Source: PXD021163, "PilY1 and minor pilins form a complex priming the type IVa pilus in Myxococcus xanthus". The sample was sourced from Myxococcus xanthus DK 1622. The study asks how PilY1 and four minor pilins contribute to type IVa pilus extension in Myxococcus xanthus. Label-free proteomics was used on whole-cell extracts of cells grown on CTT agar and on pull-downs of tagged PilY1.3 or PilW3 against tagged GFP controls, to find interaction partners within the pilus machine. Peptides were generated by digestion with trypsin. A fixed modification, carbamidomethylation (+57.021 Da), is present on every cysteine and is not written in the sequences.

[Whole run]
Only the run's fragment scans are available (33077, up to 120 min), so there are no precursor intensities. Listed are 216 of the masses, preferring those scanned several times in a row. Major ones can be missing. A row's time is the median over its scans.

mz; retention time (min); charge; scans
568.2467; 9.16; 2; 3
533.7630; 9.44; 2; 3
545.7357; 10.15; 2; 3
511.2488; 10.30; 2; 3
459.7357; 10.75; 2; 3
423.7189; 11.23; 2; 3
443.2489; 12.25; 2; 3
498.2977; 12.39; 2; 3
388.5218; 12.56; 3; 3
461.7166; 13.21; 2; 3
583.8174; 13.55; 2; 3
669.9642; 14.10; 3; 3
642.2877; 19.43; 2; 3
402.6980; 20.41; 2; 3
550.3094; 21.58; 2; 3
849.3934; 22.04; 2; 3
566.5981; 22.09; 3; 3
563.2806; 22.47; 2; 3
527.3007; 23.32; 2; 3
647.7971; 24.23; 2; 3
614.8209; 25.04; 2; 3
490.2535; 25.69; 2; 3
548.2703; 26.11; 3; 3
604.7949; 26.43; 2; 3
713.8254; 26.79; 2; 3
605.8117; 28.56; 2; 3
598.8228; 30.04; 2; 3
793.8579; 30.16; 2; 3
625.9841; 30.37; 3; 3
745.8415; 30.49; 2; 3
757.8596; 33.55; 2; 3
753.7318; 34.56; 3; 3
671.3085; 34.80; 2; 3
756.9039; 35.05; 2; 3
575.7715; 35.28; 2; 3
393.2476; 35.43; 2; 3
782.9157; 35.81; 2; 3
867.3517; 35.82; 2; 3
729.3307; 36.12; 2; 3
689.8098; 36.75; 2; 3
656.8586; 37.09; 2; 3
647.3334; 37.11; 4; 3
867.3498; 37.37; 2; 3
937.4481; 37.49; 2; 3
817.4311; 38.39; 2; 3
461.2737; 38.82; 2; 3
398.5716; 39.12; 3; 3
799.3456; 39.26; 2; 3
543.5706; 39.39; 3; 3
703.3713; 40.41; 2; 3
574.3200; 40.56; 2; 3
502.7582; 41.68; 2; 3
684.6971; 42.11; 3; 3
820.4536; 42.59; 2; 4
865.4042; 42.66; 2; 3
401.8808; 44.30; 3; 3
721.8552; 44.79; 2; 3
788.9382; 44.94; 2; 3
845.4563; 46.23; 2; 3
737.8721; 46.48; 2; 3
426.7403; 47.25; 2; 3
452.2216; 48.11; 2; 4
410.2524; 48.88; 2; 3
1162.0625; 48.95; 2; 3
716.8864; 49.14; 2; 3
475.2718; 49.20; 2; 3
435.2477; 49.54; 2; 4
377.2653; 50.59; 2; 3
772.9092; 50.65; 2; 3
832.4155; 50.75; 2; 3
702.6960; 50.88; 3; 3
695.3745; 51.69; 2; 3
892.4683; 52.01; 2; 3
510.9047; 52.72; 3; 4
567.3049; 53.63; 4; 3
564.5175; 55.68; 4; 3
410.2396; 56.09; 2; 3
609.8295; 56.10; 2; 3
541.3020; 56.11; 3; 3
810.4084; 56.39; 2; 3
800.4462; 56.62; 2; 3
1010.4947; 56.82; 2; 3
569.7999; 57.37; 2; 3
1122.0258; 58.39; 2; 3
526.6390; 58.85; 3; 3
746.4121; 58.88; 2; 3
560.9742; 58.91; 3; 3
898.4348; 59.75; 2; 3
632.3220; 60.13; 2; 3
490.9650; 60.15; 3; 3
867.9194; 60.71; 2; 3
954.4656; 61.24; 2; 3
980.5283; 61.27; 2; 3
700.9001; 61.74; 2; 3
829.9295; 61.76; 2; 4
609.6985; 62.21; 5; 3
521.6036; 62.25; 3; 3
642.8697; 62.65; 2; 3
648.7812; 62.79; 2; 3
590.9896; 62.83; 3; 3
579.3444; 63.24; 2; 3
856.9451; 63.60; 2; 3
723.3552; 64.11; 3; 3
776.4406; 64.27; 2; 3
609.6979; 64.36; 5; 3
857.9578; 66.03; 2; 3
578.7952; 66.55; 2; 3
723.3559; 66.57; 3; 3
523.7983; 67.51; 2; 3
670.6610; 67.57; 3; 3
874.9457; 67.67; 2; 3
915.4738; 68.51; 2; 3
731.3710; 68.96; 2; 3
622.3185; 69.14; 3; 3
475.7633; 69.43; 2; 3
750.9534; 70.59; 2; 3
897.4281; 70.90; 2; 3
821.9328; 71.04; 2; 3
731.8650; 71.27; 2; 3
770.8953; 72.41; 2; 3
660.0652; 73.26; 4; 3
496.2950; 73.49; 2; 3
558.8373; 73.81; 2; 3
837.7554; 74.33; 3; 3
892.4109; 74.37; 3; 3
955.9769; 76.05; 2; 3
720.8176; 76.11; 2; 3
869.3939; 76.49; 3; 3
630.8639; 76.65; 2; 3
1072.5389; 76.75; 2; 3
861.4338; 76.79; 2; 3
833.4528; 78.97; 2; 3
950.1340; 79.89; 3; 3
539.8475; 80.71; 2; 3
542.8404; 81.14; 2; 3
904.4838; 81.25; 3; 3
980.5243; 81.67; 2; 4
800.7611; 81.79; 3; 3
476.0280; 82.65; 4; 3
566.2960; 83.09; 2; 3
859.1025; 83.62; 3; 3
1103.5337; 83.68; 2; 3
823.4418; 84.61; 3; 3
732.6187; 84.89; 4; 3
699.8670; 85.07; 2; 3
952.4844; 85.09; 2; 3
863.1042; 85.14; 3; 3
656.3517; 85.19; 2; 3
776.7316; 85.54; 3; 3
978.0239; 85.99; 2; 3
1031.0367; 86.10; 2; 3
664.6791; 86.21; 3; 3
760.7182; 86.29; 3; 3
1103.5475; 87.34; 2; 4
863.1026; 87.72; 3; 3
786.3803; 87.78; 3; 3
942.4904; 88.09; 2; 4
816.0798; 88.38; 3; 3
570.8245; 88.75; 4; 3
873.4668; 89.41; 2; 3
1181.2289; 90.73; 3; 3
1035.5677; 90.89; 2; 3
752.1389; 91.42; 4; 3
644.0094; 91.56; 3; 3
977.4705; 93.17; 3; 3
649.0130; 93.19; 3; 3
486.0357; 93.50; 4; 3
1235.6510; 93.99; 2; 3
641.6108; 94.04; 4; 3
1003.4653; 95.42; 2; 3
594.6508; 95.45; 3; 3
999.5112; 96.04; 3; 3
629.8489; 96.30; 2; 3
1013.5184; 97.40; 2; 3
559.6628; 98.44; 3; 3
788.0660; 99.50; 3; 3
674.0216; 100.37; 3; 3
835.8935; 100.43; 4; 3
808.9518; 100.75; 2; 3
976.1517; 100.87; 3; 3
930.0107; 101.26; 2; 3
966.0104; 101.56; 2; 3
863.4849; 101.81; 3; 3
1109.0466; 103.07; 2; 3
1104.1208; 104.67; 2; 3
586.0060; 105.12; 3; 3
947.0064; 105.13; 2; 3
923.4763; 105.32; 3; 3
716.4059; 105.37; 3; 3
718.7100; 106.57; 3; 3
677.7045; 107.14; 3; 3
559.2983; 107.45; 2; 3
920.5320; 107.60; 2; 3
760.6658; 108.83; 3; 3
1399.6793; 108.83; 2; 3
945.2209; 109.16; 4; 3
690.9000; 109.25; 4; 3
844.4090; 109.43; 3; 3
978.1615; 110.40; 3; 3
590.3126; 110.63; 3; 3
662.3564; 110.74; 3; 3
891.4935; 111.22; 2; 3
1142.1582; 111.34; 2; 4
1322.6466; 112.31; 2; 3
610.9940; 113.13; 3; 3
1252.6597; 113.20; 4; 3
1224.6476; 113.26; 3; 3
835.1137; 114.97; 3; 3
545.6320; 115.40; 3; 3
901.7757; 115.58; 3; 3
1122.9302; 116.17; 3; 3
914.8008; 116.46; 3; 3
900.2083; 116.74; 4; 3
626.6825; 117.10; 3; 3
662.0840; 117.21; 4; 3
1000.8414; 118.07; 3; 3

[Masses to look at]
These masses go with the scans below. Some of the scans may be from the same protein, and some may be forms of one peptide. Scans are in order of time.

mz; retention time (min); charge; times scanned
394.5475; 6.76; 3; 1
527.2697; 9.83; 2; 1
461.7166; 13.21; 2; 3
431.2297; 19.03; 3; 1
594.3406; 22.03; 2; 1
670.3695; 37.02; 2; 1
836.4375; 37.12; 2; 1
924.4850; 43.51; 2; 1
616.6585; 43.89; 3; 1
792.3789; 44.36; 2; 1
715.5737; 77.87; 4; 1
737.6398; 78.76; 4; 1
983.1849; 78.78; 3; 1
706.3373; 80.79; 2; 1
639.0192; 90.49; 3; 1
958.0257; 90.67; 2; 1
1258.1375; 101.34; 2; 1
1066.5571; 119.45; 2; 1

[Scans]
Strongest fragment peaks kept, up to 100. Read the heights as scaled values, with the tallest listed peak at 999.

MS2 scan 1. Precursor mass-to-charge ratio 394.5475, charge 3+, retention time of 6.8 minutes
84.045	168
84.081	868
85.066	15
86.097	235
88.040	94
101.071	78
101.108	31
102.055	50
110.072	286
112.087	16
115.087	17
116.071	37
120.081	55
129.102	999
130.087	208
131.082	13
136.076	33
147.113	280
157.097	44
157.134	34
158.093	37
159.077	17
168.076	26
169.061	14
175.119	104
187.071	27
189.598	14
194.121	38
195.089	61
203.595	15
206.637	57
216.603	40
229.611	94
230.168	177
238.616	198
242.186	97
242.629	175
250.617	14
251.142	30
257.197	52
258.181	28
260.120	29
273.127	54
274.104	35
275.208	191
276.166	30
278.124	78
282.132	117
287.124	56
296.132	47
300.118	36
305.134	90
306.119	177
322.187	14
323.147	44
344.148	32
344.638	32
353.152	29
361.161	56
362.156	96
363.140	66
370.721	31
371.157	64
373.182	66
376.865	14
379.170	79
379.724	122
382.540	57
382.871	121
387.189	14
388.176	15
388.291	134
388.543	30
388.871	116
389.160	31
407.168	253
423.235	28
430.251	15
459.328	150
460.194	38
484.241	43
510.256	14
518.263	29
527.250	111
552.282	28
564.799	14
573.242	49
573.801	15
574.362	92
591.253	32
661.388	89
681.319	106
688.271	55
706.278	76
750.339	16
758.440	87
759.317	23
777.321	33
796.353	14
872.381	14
Best candidate: QGHTPSDALKK
Chance of being right: 0.99
Source protein: Acetyl-coenzyme A synthetase (acsA, Q1D984)
Annotation: 84.045: imm Q-17; 84.081: imm K-17; 86.097: imm L/I; 88.040: imm D; 101.071: a1; 101.108: imm K; 110.072: imm H; 129.102: y1-18; 130.087: y1-17; 147.113: y1; 158.093: a2; 168.076: b2-18; 169.061: b2-17; 203.595: b4-18^2; 230.168: y4^2; 257.197: y2-18; 258.181: y2-17; 274.104: internal SDA; 275.208: y2; 296.132: b6-17^2; 300.118: internal PSD; 305.134: b3-18; 306.119: b3-17; 323.147: b3; 353.152: b7-18^2; 362.156: b7^2; 370.721: y7-18^2; 371.157: internal PSDA; 379.724: y7^2; 387.189: internal SDAL; 388.291: y3; 388.543: prec-18^3; 388.871: prec-17^3; 389.160: b8-17^2; 407.168: b4-17; 430.251: y8^2; 459.328: y4; 484.241: internal PSDAL; 518.263: b10^2; 591.253: b6-17; 661.388: y6; 706.278: b7-17; 758.440: y7; 777.321: b8-17

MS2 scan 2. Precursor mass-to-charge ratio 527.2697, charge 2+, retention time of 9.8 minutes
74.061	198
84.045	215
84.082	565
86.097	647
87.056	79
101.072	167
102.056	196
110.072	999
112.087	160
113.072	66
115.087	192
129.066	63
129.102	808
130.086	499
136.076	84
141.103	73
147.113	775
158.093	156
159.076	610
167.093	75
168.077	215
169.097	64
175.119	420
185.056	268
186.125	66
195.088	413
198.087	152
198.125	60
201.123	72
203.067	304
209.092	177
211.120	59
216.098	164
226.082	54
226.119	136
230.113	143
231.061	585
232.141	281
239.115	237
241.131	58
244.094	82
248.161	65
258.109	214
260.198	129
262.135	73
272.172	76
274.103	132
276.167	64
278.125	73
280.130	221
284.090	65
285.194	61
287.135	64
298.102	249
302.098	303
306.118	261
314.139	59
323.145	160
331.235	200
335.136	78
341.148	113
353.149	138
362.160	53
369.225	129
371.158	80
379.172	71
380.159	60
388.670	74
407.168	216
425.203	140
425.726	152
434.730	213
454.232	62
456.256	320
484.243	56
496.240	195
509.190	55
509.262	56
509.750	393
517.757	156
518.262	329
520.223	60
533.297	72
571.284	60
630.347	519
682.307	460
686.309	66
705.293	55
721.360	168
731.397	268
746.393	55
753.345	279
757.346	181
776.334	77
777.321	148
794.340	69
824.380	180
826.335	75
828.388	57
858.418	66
Against scan 1, the neutral mass is about 128.10 Da lighter. Recurring here: that scan's b3, b7^2 and y1. Moved by the same mass: that scan's y3 to 260.198 (y2 here), y4 to 331.235 (y3 here), y6 to 533.297 (y5 here), y7 to 630.347 (y6 here).
Best candidate: QGHTPSDALK
Chance of being right: 0.99
Source protein: Acetyl-coenzyme A synthetase (acsA, Q1D984)
Annotation: 74.061: imm T; 84.045: imm Q-17; 84.082: imm K-17; 86.097: imm L/I; 101.072: a1; 110.072: imm H; 129.102: y1-18; 130.086: y1-17; 147.113: y1; 158.093: a2; 168.077: b2-18; 260.198: y2; 274.103: internal SDA; 306.118: b3-17; 323.145: b3; 331.235: y3; 353.149: b7-18^2; 362.160: b7^2; 371.158: internal PSDA; 388.670: b8-18^2; 407.168: b4-17; 425.726: y8-18^2; 434.730: y8^2; 454.232: y9-18^2; 484.243: internal PSDAL; 518.262: prec-18^2; 533.297: y5; 630.347: y6; 705.293: b7-18; 731.397: y7; 776.334: b8-18; 777.321: b8-17; 794.340: b8

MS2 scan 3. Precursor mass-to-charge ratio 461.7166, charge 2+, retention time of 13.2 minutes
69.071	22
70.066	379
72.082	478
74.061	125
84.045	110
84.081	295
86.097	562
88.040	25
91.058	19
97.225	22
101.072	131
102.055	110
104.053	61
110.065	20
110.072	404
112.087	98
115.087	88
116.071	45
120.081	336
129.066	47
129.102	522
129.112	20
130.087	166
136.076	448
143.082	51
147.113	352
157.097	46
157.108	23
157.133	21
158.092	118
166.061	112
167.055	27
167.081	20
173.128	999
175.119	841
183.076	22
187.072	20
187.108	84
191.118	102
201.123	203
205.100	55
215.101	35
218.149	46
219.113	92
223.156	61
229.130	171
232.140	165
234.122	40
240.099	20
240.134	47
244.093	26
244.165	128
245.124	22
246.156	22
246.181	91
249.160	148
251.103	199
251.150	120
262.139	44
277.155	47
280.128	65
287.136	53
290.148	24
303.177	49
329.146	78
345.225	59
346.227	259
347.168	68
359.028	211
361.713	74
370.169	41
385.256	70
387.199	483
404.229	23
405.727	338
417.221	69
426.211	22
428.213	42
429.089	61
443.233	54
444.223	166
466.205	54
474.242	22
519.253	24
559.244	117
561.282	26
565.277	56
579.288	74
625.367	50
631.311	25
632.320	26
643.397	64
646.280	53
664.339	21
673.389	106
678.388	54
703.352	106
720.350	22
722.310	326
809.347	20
Best candidate: TVYGDPDR
Chance of being right: 0.98
Source protein: Acetyl-coenzyme A synthetase (acsA, Q1D984)
Annotation: 70.066: imm P; 72.082: imm V; 74.061: a1; 88.040: imm D; 112.087: imm R-17; 129.112: imm R; 136.076: imm Y; 157.108: y1-18; 158.092: y1-17; 173.128: a2; 175.119: y1; 201.123: b2; 280.128: y5^2; 290.148: y2; 370.169: y3-17; 387.199: y3; 559.244: y5; 722.310: y6

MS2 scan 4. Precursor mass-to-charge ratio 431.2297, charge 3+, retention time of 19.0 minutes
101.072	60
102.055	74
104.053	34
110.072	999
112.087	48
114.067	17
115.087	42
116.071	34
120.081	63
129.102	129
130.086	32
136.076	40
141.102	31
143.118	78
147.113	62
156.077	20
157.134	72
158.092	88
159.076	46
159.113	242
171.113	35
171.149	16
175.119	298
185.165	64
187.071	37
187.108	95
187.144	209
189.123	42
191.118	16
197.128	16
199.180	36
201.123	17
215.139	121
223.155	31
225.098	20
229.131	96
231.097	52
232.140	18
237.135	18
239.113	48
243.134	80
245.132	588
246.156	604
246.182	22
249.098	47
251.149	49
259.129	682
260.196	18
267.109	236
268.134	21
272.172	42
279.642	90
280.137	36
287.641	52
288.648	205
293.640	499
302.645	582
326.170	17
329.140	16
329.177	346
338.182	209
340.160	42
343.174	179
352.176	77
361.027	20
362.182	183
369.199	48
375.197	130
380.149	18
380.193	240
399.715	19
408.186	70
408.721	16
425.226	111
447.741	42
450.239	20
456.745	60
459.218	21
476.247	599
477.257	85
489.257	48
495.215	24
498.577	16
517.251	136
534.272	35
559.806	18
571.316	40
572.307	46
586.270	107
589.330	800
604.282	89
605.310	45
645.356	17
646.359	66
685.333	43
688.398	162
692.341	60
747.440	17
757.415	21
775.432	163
Best candidate: HEIHSVLTEAR
Chance of being right: 0.99
Source protein: Acetyl-coenzyme A synthetase (acsA, Q1D984)
Annotation: 102.055: imm E; 110.072: imm H; 112.087: imm R-17; 158.092: y1-17; 159.113: internal SV-28; 175.119: y1; 187.108: internal SV; 187.144: internal LT-28; 197.128: internal LT-18; 215.139: internal LT; 223.155: internal IH-28; 225.098: internal HS; 229.131: y2-17; 231.097: internal TE; 239.113: a2; 243.134: internal EI; 246.156: y2; 249.098: b2-18; 251.149: internal IH; 259.129: b4^2; 267.109: b2; 293.640: b5-18^2; 302.645: b5^2; 338.182: internal IHS; 343.174: b6-18^2; 352.176: b6^2; 362.182: b3-18; 375.197: y3; 380.193: b3; 399.715: b7-18^2; 408.721: b7^2; 425.226: prec-18^3; 447.741: y8-18^2; 450.239: b8-18^2; 456.745: y8^2; 459.218: y4-17; 476.247: y4; 489.257: a4; 517.251: b4; 571.316: y5-18; 572.307: y5-17; 586.270: b5-18; 589.330: y5; 604.282: b5; 688.398: y6; 757.415: y7-18; 775.432: y7

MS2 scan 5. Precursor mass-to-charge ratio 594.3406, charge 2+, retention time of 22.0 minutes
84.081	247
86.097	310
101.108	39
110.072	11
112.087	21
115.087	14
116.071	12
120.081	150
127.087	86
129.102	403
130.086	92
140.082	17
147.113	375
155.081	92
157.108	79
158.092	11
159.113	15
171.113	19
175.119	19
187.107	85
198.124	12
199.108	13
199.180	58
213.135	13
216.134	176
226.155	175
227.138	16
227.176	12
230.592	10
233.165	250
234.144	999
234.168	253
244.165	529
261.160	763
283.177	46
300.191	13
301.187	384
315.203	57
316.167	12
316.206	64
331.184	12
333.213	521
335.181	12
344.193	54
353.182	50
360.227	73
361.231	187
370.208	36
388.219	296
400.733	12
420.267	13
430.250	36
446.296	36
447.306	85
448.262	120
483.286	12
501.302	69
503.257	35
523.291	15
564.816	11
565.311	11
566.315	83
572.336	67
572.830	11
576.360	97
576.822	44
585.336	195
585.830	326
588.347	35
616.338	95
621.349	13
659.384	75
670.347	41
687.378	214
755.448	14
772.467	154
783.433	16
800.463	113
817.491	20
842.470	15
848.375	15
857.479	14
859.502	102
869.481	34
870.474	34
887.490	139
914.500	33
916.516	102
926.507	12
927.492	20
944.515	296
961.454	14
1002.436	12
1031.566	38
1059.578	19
Best candidate: RTGSTLALSGPK
Chance of being right: 0.99
Source protein: Acetyl-coenzyme A synthetase (acsA, Q1D984)
Annotation: 84.081: imm K-17; 86.097: imm L/I; 101.108: imm K; 112.087: imm R-17; 129.102: y1-18; 130.086: y1-17; 147.113: y1; 226.155: y2-18; 227.138: y2-17; 244.165: y2; 283.177: y3-18; 301.187: y3; 344.193: b7^2; 370.208: y4-18; 388.219: y4; 400.733: b8^2; 501.302: y5; 503.257: b5; 572.336: y6; 585.336: prec-18^2; 585.830: prec-17^2; 588.347: a6; 616.338: b6; 659.384: a7; 670.347: b7-17; 687.378: b7; 772.467: a8; 783.433: b8-17; 800.463: b8; 859.502: a9; 869.481: b9-18; 870.474: b9-17; 887.490: b9; 916.516: a10; 926.507: b10-18; 927.492: b10-17; 944.515: b10; 1031.566: y11

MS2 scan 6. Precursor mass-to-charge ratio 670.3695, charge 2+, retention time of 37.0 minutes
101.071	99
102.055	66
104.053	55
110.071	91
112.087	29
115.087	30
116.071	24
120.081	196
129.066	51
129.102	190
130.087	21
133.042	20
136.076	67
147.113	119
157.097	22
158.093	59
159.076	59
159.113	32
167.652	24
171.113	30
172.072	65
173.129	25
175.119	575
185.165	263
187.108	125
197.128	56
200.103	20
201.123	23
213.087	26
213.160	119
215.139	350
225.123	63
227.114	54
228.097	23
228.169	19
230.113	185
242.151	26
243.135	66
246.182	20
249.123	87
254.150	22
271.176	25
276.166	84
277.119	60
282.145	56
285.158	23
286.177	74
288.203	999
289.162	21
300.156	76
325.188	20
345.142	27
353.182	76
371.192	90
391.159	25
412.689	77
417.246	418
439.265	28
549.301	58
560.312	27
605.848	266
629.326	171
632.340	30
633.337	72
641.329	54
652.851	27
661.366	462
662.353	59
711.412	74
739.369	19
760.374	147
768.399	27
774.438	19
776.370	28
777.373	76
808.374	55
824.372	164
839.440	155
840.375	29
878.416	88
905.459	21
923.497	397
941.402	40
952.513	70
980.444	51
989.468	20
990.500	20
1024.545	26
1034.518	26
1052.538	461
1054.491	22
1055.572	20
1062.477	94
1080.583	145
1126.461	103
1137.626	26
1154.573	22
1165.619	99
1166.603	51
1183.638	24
Best candidate: EIGAIARPDEIR
Chance of being right: 0.99
Source protein: Acetyl-coenzyme A synthetase (acsA, Q1D984)
Annotation: 101.071: internal GA-28; 102.055: a1; 112.087: imm R-17; 129.066: internal GA; 158.093: y1-17; 171.113: internal IG; 175.119: y1; 213.087: internal PD; 215.139: a2; 225.123: b2-18; 242.151: internal IGA; 243.135: b2; 271.176: y2-17; 282.145: b3-18; 288.203: y2; 300.156: b3; 353.182: b4-18; 371.192: b4; 417.246: y3; 549.301: y10^2; 605.848: y11^2; 629.326: y5; 661.366: prec-18^2; 711.412: b7; 768.399: y6-17; 839.440: y7-17; 923.497: b9; 952.513: y8-17; 1024.545: a10; 1034.518: b10-18; 1052.538: b10; 1080.583: y10-17; 1137.626: a11; 1165.619: b11

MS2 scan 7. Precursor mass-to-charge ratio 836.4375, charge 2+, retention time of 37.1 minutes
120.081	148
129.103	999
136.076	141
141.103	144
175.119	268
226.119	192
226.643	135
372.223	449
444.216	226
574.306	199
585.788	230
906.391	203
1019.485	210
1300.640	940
Best candidate: KDKPAILFEGEPGDR
Chance of being right: 0.90
Source protein: Acetyl-coenzyme A synthetase (acsA, Q1D984)
Annotation: 120.081: imm F; 175.119: y1; 226.119: b2-18; 372.223: b3; 444.216: y4; 906.391: y8; 1019.485: y9; 1300.640: y12

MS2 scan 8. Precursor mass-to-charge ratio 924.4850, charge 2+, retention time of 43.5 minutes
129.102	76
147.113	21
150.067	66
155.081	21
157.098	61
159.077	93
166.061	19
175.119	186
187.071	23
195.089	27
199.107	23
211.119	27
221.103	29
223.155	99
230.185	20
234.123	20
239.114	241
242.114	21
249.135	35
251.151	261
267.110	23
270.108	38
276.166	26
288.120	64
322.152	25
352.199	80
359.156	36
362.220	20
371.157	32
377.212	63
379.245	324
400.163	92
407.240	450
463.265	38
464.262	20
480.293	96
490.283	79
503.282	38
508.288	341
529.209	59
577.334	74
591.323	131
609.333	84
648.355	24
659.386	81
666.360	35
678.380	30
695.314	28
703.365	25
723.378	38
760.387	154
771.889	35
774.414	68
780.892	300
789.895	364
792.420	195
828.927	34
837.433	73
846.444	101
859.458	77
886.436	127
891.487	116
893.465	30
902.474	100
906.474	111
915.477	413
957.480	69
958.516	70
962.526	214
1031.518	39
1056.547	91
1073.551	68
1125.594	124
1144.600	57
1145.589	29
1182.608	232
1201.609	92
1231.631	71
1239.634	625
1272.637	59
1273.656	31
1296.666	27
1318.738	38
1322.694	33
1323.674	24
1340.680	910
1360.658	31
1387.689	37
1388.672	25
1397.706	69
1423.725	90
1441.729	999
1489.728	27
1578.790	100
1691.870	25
Best candidate: GVLHTTGGYAVNTSLTTR
Chance of being right: 0.99
Source protein: Acetyl-coenzyme A synthetase (acsA, Q1D984)
Annotation: 129.102: a2; 157.098: b2; 159.077: internal TG; 175.119: y1; 211.119: internal HT-28; 221.103: internal HT-18; 223.155: internal LH-28; 239.114: internal HT; 251.151: internal LH; 276.166: y2; 352.199: internal LHT; 377.212: y3; 379.245: a4; 407.240: b4; 480.293: a5; 490.283: b5-18; 508.288: b5; 577.334: y5; 591.323: b6-18; 609.333: b6; 648.355: b7-18; 666.360: b7; 678.380: y6; 723.378: b8; 774.414: y7-18; 780.892: y15-18^2; 789.895: y15^2; 792.420: y7; 837.433: b17^2; 846.444: y16^2; 886.436: b9; 891.487: y8; 915.477: prec-18^2; 957.480: b10; 962.526: y9; 1056.547: b11; 1125.594: y10; 1182.608: y11; 1239.634: y12; 1340.680: y13; 1423.725: y14-18; 1441.729: y14; 1578.790: y15; 1691.870: y16

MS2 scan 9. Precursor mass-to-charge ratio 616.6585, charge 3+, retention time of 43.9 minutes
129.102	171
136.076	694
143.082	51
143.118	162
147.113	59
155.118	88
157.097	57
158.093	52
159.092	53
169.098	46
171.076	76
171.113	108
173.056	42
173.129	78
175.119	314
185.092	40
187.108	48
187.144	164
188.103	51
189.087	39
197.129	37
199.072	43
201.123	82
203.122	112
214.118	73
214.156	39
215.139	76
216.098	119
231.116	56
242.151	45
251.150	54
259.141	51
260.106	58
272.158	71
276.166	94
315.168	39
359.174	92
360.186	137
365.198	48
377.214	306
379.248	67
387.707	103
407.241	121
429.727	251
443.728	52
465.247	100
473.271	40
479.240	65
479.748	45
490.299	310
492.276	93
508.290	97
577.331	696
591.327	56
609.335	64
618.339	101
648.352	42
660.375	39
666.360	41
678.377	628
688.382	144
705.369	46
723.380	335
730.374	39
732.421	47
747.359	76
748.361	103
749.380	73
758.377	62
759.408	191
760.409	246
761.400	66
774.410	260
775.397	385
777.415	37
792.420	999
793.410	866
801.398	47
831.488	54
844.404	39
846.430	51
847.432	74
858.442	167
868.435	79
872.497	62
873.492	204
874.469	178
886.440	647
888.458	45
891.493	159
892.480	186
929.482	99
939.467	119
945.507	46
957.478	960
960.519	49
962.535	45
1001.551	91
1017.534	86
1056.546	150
The same neutral mass as scan 8, in a different charge state and at about the same time. Shared peaks include that scan's y2, y3, y5, y6, y7, y8, y9 and y16^2.
Best candidate: GVLHTTGGYAVNTSLTTR
Chance of being right: 0.99
Source protein: Acetyl-coenzyme A synthetase (acsA, Q1D984)
Annotation: 129.102: a2; 136.076: imm Y; 143.118: internal AV-28; 157.097: b2; 158.093: y1-17; 171.076: internal TS-18; 171.113: internal AV; 173.129: internal SL-28; 175.119: y1; 187.144: internal LT-28; 188.103: internal NT-28; 189.087: internal TS; 197.129: internal LT-18; 201.123: internal SL; 214.118: internal VN; 215.139: internal LT; 216.098: internal NT; 251.150: internal LH; 259.141: y2-17; 276.166: y2; 315.168: internal VNT; 360.186: y3-17; 377.214: y3; 379.248: a4; 387.707: y7-18^2; 407.241: b4; 443.728: b9^2; 473.271: y4-17; 479.240: b10^2; 490.299: y4; 508.290: b5; 577.331: y5; 591.327: b6-18; 609.335: b6; 648.352: b7-18; 666.360: b7; 678.377: y6; 705.369: b8-18; 723.380: b8; 774.410: y7-18; 775.397: y7-17; 792.420: y7; 846.430: y16^2; 858.442: a9; 868.435: b9-18; 874.469: y8-17; 886.440: b9; 891.493: y8; 929.482: a10; 939.467: b10-18; 945.507: y9-17; 957.478: b10; 962.535: y9; 1056.546: b11

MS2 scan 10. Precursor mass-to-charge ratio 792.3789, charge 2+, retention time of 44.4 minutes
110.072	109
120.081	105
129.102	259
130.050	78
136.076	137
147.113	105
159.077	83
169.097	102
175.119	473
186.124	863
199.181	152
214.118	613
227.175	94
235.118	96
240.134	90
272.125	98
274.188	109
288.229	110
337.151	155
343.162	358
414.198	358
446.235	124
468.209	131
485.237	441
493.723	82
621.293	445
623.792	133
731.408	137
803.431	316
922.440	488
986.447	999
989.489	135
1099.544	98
Best candidate: NVEAALPHMPTM[Oxidation]EK
Chance of being right: 0.98
Source protein: Acetyl-coenzyme A synthetase (acsA, Q1D984)
Annotation: 110.072: imm H; 129.102: y1-18; 147.113: y1; 186.124: a2; 214.118: b2; 235.118: internal PH; 272.125: internal EAA; 343.162: b3; 414.198: b4; 468.209: b5-17; 485.237: b5; 493.723: y8^2; 621.293: y5; 986.447: y8

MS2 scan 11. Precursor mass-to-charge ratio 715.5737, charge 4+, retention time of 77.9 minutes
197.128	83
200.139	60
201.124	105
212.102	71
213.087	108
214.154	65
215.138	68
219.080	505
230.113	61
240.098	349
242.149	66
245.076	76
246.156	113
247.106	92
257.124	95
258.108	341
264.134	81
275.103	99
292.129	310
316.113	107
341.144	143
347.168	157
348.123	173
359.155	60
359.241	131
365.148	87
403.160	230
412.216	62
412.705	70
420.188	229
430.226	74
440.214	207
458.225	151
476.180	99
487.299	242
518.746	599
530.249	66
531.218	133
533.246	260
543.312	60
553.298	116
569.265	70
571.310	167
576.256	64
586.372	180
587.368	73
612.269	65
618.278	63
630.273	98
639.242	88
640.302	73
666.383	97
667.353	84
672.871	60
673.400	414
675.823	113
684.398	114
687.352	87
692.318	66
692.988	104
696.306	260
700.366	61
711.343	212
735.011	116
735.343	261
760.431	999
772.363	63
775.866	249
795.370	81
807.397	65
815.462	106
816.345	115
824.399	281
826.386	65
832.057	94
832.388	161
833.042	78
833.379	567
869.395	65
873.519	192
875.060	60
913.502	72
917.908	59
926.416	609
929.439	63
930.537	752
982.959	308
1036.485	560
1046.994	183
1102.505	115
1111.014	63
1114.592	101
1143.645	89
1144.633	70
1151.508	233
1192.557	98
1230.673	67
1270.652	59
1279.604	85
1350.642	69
Best candidate: SMEQYQQLWDEAAKDPDKYWGDR
Chance of being right: 0.99
Source protein: Acetyl-coenzyme A synthetase (acsA, Q1D984)
Annotation: 219.080: b2; 316.113: internal DEA; 347.168: y3; 348.123: b3; 412.216: internal AKDP; 412.705: y6^2; 420.188: internal QYQ; 476.180: b4; 518.746: y8^2; 533.246: y4; 576.256: y9^2; 639.242: b5; 640.302: y10^2; 675.823: y11^2; 696.306: y5; 711.343: y12^2; 775.866: y13^2; 795.370: y19^3; 824.399: y6; 833.379: y14^2; 917.908: y15-17^2; 926.416: y15^2; 982.959: y16^2; 1036.485: y8; 1046.994: y17^2; 1102.505: y18-17^2; 1111.014: y18^2; 1151.508: y9; 1192.557: y19^2; 1279.604: y10; 1350.642: y11
Another precursor seems to contribute: AGETVLITGASGGVGLSSVQLAR, 3+, precursor 715.06. Ions: 246.156: y2; 258.108: b3; 359.155: b4; 359.241: y3; 458.225: b5; 487.299: y4; 571.310: b6; 673.400: y6; 760.431: y7; 873.519: y8; 913.502: b10; 930.537: y9; 1143.645: y12; 1230.673: y13

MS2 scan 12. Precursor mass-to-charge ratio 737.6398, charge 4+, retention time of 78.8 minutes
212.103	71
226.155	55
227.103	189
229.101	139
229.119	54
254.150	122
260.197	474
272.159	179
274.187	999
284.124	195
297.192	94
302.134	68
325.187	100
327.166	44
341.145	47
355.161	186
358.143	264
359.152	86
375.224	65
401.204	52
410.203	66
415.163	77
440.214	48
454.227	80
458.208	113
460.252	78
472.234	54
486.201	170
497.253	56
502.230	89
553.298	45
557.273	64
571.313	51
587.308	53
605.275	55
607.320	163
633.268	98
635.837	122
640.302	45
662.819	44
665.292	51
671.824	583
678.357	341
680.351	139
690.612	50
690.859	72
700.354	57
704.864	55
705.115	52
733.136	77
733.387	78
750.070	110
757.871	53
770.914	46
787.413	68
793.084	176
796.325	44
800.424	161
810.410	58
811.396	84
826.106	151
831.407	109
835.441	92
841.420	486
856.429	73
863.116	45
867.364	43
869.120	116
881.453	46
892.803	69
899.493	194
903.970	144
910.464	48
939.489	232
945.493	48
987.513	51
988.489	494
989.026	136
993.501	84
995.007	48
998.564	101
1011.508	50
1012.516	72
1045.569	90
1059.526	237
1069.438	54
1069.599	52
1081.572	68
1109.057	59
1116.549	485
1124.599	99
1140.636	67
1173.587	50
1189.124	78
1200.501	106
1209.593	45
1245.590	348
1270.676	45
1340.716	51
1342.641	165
Best candidate: LGTAEVESALVAHETVAEAAVVGRPDDLK
Chance of being right: 0.99
Source protein: Acetyl-coenzyme A synthetase (acsA, Q1D984)
Annotation: 254.150: b3-18; 260.197: y2; 272.159: b3; 284.124: internal TAE-18; 302.134: internal TAE; 325.187: b4-18; 375.224: y3; 401.204: internal TAEV; 454.227: b5-18; 553.298: b6-18; 571.313: b6; 587.308: y5; 700.354: b7; 733.136: prec-18^4; 733.387: prec-17^4; 750.070: y22^3; 770.914: y15^2; 793.084: y23^3; 800.424: y7; 826.106: y24^3; 835.441: y16^2; 869.120: y25^3; 892.803: y26^3; 899.493: y8; 903.970: y17^2; 939.489: y18^2; 945.493: y28^3; 989.026: y19^2; 998.564: y9; 1045.569: y20^2; 1069.599: y10; 1124.599: y22^2; 1140.636: y11; 1189.124: y23^2; 1340.716: y13
Another precursor seems to contribute: MPEGAFYAFADVR, 2+, precursor 737.35. Ions: 229.101: b2; 274.187: y2; 358.143: b3; 415.163: b4; 460.252: y4; 486.201: b5; 607.320: y5; 633.268: b6; 678.357: y6; 841.420: y7; 988.489: y8; 1059.526: y9; 1116.549: y10; 1200.501: b11; 1245.590: y11; 1342.641: y12

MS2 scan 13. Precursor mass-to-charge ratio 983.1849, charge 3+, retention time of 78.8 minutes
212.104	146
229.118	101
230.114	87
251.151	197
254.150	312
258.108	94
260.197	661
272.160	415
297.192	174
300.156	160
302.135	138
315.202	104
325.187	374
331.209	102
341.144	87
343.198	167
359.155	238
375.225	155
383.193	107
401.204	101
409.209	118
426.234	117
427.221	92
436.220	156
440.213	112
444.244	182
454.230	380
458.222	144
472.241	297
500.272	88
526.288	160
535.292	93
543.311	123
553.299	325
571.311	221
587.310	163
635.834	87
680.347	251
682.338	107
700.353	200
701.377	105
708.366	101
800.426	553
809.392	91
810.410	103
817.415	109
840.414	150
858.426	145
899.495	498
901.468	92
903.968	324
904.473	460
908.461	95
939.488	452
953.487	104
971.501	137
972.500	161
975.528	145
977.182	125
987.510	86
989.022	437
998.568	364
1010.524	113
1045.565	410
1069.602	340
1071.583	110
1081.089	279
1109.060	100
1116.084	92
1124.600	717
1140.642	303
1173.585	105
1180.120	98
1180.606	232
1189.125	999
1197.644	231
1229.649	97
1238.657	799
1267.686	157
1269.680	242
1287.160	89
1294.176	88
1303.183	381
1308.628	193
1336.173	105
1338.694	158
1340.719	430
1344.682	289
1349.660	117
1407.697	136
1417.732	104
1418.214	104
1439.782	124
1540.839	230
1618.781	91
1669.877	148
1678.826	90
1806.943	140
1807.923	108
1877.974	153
The same neutral mass as scan 12, in a different charge state and at about the same time. Recurring here: that scan's y11, y13, y17^2, y18^2, y19^2, y20^2, y22^2 and y23^2.
Best candidate: LGTAEVESALVAHETVAEAAVVGRPDDLK
Chance of being right: 0.99
Source protein: Acetyl-coenzyme A synthetase (acsA, Q1D984)
Annotation: 212.104: internal GTA-18; 229.118: internal EV; 230.114: internal GTA; 254.150: b3-18; 260.197: y2; 272.160: b3; 300.156: internal AEV; 302.135: internal TAE; 315.202: a4; 325.187: b4-18; 343.198: b4; 359.155: internal GTAE; 375.225: y3; 401.204: internal TAEV; 444.244: a5; 454.230: b5-18; 472.241: b5; 543.311: a6; 553.299: b6-18; 571.311: b6; 587.310: y5; 682.338: b7-18; 700.353: b7; 800.426: y7; 840.414: b9-18; 858.426: b9; 899.495: y8; 903.968: y17^2; 904.473: b18^2; 939.488: y18^2; 953.487: b10-18; 971.501: b10; 972.500: b10 iso1; 977.182: prec-18^3; 989.022: y19^2; 998.568: y9; 1045.565: y20^2; 1069.602: y10; 1081.089: y21^2; 1116.084: y22-17^2; 1124.600: y22^2; 1140.642: y11; 1180.120: y23-18^2; 1180.606: y23-17^2; 1189.125: y23^2; 1229.649: b25^2; 1238.657: y24^2; 1269.680: y12; 1287.160: b26^2; 1294.176: y25-18^2; 1303.183: y25^2; 1336.173: b27-17^2; 1338.694: y26^2; 1340.719: y13; 1344.682: b27^2; 1407.697: b14; 1417.732: y28^2; 1439.782: y14; 1540.839: y15; 1669.877: y16; 1806.943: y17; 1807.923: b18; 1877.974: y18

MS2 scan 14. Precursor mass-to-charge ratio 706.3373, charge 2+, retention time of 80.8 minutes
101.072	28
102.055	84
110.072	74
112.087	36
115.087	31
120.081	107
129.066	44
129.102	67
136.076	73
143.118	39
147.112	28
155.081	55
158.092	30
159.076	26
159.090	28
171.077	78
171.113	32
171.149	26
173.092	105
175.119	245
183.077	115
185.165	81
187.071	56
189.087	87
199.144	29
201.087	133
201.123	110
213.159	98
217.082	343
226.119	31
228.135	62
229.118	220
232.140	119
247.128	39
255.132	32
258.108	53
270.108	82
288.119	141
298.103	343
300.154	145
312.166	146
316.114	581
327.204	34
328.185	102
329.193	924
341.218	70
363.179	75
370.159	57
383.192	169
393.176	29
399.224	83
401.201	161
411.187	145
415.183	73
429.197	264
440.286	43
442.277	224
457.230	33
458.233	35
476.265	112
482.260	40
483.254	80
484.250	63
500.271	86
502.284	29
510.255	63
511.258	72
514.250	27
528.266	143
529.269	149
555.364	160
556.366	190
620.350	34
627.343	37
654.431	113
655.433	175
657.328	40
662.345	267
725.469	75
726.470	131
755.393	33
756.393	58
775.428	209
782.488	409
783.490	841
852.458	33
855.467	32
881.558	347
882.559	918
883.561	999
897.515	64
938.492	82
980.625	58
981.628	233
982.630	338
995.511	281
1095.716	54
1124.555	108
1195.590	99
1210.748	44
Best candidate: TDAEGYIWLMGR
Chance of being right: 0.99
Source protein: Acetyl-coenzyme A synthetase (acsA, Q1D984)
Annotation: 102.055: imm E; 112.087: imm R-17; 136.076: imm Y; 158.092: y1-17; 159.090: imm W; 175.119: y1; 189.087: a2; 217.082: b2; 232.140: y2; 270.108: b3-18; 288.119: b3; 363.179: y3; 476.265: y4; 662.345: y5; 775.428: y6; 938.492: y7; 995.511: y8; 1124.555: y9; 1195.590: y10
Another precursor seems to contribute: EADLVVGAVLIPGR, 2+, precursor 704.91. Ions: 201.087: b2; 316.114: b3; 329.193: y3; 429.197: b4; 442.277: y4; 528.266: b5; 555.364: y5; 654.431: y6; 725.469: y7; 755.393: b8; 782.488: y8; 881.558: y9; 980.625: y10

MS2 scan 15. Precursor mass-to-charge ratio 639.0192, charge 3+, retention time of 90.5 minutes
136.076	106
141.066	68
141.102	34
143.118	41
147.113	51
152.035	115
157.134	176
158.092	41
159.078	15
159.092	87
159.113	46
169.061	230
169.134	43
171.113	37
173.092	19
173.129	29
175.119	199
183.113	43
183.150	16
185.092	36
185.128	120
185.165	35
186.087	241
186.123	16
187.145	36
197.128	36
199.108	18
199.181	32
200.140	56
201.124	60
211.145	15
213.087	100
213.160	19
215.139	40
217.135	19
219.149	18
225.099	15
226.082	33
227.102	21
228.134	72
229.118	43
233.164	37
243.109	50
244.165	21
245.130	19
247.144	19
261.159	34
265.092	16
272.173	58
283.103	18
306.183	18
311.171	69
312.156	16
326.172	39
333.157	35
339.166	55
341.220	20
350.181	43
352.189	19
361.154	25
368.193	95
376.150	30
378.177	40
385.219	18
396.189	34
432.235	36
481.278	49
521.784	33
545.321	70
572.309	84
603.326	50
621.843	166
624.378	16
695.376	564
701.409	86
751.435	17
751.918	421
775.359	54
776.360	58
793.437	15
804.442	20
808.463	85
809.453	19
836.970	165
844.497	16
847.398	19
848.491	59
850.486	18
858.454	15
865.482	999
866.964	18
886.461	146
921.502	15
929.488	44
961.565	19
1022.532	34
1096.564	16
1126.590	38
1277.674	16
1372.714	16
Best candidate: GQGGLLFVTRPWPSMLR
Chance of being right: 0.99
Source protein: Acetyl-coenzyme A synthetase (acsA, Q1D984)
Annotation: 143.118: internal GL-28; 158.092: a2; 159.092: imm W; 169.061: b2-17; 171.113: internal GL; 173.129: internal VT-28; 175.119: y1; 183.113: internal VT-18; 185.092: internal PS; 186.087: b2; 201.124: internal VT; 219.149: internal FV-28; 225.099: b3-18; 226.082: b3-17; 228.134: internal GGL; 233.164: internal LF-28; 243.109: b3; 245.130: y4-17^2; 247.144: internal FV; 261.159: internal LF; 283.103: b4-17; 341.220: internal GGLL; 396.189: b5-17; 521.784: y8^2; 572.309: y9^2; 603.326: y5; 621.843: y10^2; 695.376: y11^2; 751.918: y12^2; 808.463: y13^2; 836.970: y14^2; 865.482: y15^2; 886.461: y7; 1126.590: y9-17; 1372.714: y11-17

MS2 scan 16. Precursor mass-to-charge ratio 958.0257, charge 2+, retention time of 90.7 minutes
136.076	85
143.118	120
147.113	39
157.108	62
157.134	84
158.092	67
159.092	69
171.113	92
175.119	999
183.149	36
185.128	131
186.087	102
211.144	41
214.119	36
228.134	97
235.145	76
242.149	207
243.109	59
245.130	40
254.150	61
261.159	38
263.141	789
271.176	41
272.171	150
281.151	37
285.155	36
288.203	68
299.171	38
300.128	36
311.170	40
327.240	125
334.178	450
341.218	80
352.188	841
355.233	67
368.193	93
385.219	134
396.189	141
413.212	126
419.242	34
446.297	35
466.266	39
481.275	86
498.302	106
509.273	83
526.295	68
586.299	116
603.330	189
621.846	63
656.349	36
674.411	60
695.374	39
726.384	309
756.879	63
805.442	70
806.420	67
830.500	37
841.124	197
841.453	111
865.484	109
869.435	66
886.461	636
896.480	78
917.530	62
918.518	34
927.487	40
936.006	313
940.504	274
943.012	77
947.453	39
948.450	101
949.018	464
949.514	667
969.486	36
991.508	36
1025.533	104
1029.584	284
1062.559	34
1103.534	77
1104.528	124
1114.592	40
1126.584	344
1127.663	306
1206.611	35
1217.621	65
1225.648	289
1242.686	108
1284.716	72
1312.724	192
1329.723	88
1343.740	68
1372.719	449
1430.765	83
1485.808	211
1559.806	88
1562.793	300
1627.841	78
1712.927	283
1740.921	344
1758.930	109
Same neutral mass as scan 15, in a different charge state and at about the same time. Shared peaks include scan 15's b2, b3, y1, y5, y7, y10^2, y11^2 and y15^2.
Best candidate: GQGGLLFVTRPWPSMLR
Chance of being right: 0.99
Source protein: Acetyl-coenzyme A synthetase (acsA, Q1D984)
Annotation: 143.118: internal GL-28; 157.108: y1-18; 158.092: a2; 159.092: imm W; 171.113: internal GL; 175.119: y1; 186.087: b2; 228.134: internal GGL; 243.109: b3; 245.130: internal ML; 261.159: internal LF; 271.176: y2-17; 288.203: y2; 300.128: b4; 341.218: internal GGLL; 385.219: a5; 396.189: b5-17; 413.212: b5; 419.242: y3; 498.302: a6; 509.273: b6-17; 526.295: b6; 586.299: y5-17; 603.330: y5; 621.846: y10^2; 656.349: b7-17; 695.374: y11^2; 865.484: y15^2; 869.435: y7-17; 886.461: y7; 949.018: prec-18^2; 949.514: prec-17^2; 1025.533: y8-17; 1029.584: b10; 1126.584: y9-17; 1225.648: y10-17; 1242.686: y10; 1284.716: a12; 1312.724: b12; 1372.719: y11-17; 1485.808: y12-17; 1627.841: b15; 1712.927: y15-17; 1740.921: b16

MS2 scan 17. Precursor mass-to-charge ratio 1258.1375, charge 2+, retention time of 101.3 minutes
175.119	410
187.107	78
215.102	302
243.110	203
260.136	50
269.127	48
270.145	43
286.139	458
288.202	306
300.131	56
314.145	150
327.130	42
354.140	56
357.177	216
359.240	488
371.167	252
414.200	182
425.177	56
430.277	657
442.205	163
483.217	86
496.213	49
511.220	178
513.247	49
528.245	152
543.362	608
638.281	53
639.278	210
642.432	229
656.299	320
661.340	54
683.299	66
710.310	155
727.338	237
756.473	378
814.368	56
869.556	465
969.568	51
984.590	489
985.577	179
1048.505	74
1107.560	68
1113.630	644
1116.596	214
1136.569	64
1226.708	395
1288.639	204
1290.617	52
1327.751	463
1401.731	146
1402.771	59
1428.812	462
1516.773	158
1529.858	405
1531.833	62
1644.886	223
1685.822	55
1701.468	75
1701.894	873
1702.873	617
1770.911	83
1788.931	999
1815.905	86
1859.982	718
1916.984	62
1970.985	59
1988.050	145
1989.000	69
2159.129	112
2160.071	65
Best candidate: DVAAGNQASGDTTTLEDLNVLAALR
Chance of being right: 0.99
Source protein: Acetyl-coenzyme A synthetase (acsA, Q1D984)
Annotation: 175.119: y1; 187.107: a2; 215.102: b2; 243.110: internal NQ; 286.139: b3; 288.202: y2; 300.131: internal GNQ; 314.145: internal NQA; 357.177: b4; 359.240: y3; 371.167: internal AGNQ; 414.200: b5; 430.277: y4; 511.220: b6-17; 528.245: b6; 543.362: y5; 638.281: b7-18; 639.278: b7-17; 642.432: y6; 656.299: b7; 710.310: b8-17; 727.338: b8; 756.473: y7; 814.368: b9; 869.556: y8; 984.590: y9; 1113.630: y10; 1226.708: y11; 1327.751: y12; 1428.812: y13; 1529.858: y14; 1644.886: y15; 1701.894: y16; 1770.911: y17-18; 1788.931: y17; 1859.982: y18; 1970.985: y19-17; 1988.050: y19; 2159.129: y21

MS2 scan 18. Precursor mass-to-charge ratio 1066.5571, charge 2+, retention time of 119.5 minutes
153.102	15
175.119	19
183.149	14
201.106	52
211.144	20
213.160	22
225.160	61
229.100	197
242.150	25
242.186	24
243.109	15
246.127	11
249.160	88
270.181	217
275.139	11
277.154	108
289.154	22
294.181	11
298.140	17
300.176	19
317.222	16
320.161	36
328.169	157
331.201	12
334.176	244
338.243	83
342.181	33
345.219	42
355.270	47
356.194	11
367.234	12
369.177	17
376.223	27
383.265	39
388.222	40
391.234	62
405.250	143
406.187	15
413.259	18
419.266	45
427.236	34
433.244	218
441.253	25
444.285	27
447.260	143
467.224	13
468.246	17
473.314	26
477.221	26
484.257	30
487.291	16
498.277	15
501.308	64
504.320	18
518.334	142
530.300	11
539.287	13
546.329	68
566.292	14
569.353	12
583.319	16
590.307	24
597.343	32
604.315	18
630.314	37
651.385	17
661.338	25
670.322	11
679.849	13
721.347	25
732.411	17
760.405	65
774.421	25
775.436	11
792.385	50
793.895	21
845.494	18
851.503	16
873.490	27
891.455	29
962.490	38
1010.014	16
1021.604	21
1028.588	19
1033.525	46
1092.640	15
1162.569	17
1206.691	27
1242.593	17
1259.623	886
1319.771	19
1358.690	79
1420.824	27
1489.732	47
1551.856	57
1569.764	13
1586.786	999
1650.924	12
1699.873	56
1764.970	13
Best candidate: VGIYLPMVPEAAVAMLACAR
Chance of being right: 0.99
Source protein: Acetyl-coenzyme A synthetase (acsA, Q1D984)
Annotation: 175.119: y1; 183.149: internal LP-28; 201.106: internal PM-28; 211.144: internal LP; 229.100: internal PM; 242.150: internal AAV; 242.186: a3; 249.160: internal IY-28; 270.181: b3; 277.154: internal IY; 298.140: internal PEA; 328.169: internal PMV; 334.176: internal GIY; 342.181: internal LPM; 369.177: internal PEAA; 405.250: a4; 406.187: y3; 433.244: b4; 441.253: internal LPMV; 447.260: internal GIYL; 468.246: internal PEAAV; 477.221: y4; 487.291: internal IYLP; 518.334: a5; 546.329: b5; 590.307: y5; 630.314: y12^2; 679.849: y13^2; 721.347: y6; 774.421: b7; 792.385: y7; 793.895: y15^2; 845.494: a8; 873.490: b8; 891.455: y8; 962.490: y9; 1033.525: y10; 1162.569: y11; 1242.593: y12-17; 1259.623: y12; 1358.690: y13; 1489.732: y14; 1569.764: y15-17; 1586.786: y15; 1699.873: y16

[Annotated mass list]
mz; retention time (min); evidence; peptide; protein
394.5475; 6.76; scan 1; QGHTPSDALKK; acsA
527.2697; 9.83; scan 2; QGHTPSDALK; acsA
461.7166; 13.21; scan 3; TVYGDPDR; acsA
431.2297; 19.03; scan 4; HEIHSVLTEAR; acsA
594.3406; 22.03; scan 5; RTGSTLALSGPK; acsA
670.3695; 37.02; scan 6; EIGAIARPDEIR; acsA
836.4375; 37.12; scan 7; KDKPAILFEGEPGDR; acsA
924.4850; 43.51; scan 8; GVLHTTGGYAVNTSLTTR; acsA
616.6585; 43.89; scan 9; GVLHTTGGYAVNTSLTTR; acsA
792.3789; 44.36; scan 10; NVEAALPHMPTM[Oxidation]EK; acsA
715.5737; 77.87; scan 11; SMEQYQQLWDEAAKDPDKYWGDR; acsA
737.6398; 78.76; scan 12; LGTAEVESALVAHETVAEAAVVGRPDDLK; acsA
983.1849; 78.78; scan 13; LGTAEVESALVAHETVAEAAVVGRPDDLK; acsA
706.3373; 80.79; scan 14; TDAEGYIWLMGR; acsA
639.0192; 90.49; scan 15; GQGGLLFVTRPWPSMLR; acsA
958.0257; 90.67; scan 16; GQGGLLFVTRPWPSMLR; acsA
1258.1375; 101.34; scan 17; DVAAGNQASGDTTTLEDLNVLAALR; acsA
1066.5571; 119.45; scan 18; VGIYLPMVPEAAVAMLACAR; acsA

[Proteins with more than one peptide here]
- Scans 1, 2, 3, 4, 5, 6, 7, 8, 9, 10, 11, 12, 13, 14, 15, 16, 17 and 18: 15 peptides of Acetyl-coenzyme A synthetase (acsA, Q1D984). These scans cover residues 13-23, 39-61, 106-120, 150-169, 216-229, 235-246, 286-303, 472-496, 517-528, 540-568, 580-590, 599-610 and 630-654 of its 658 residues.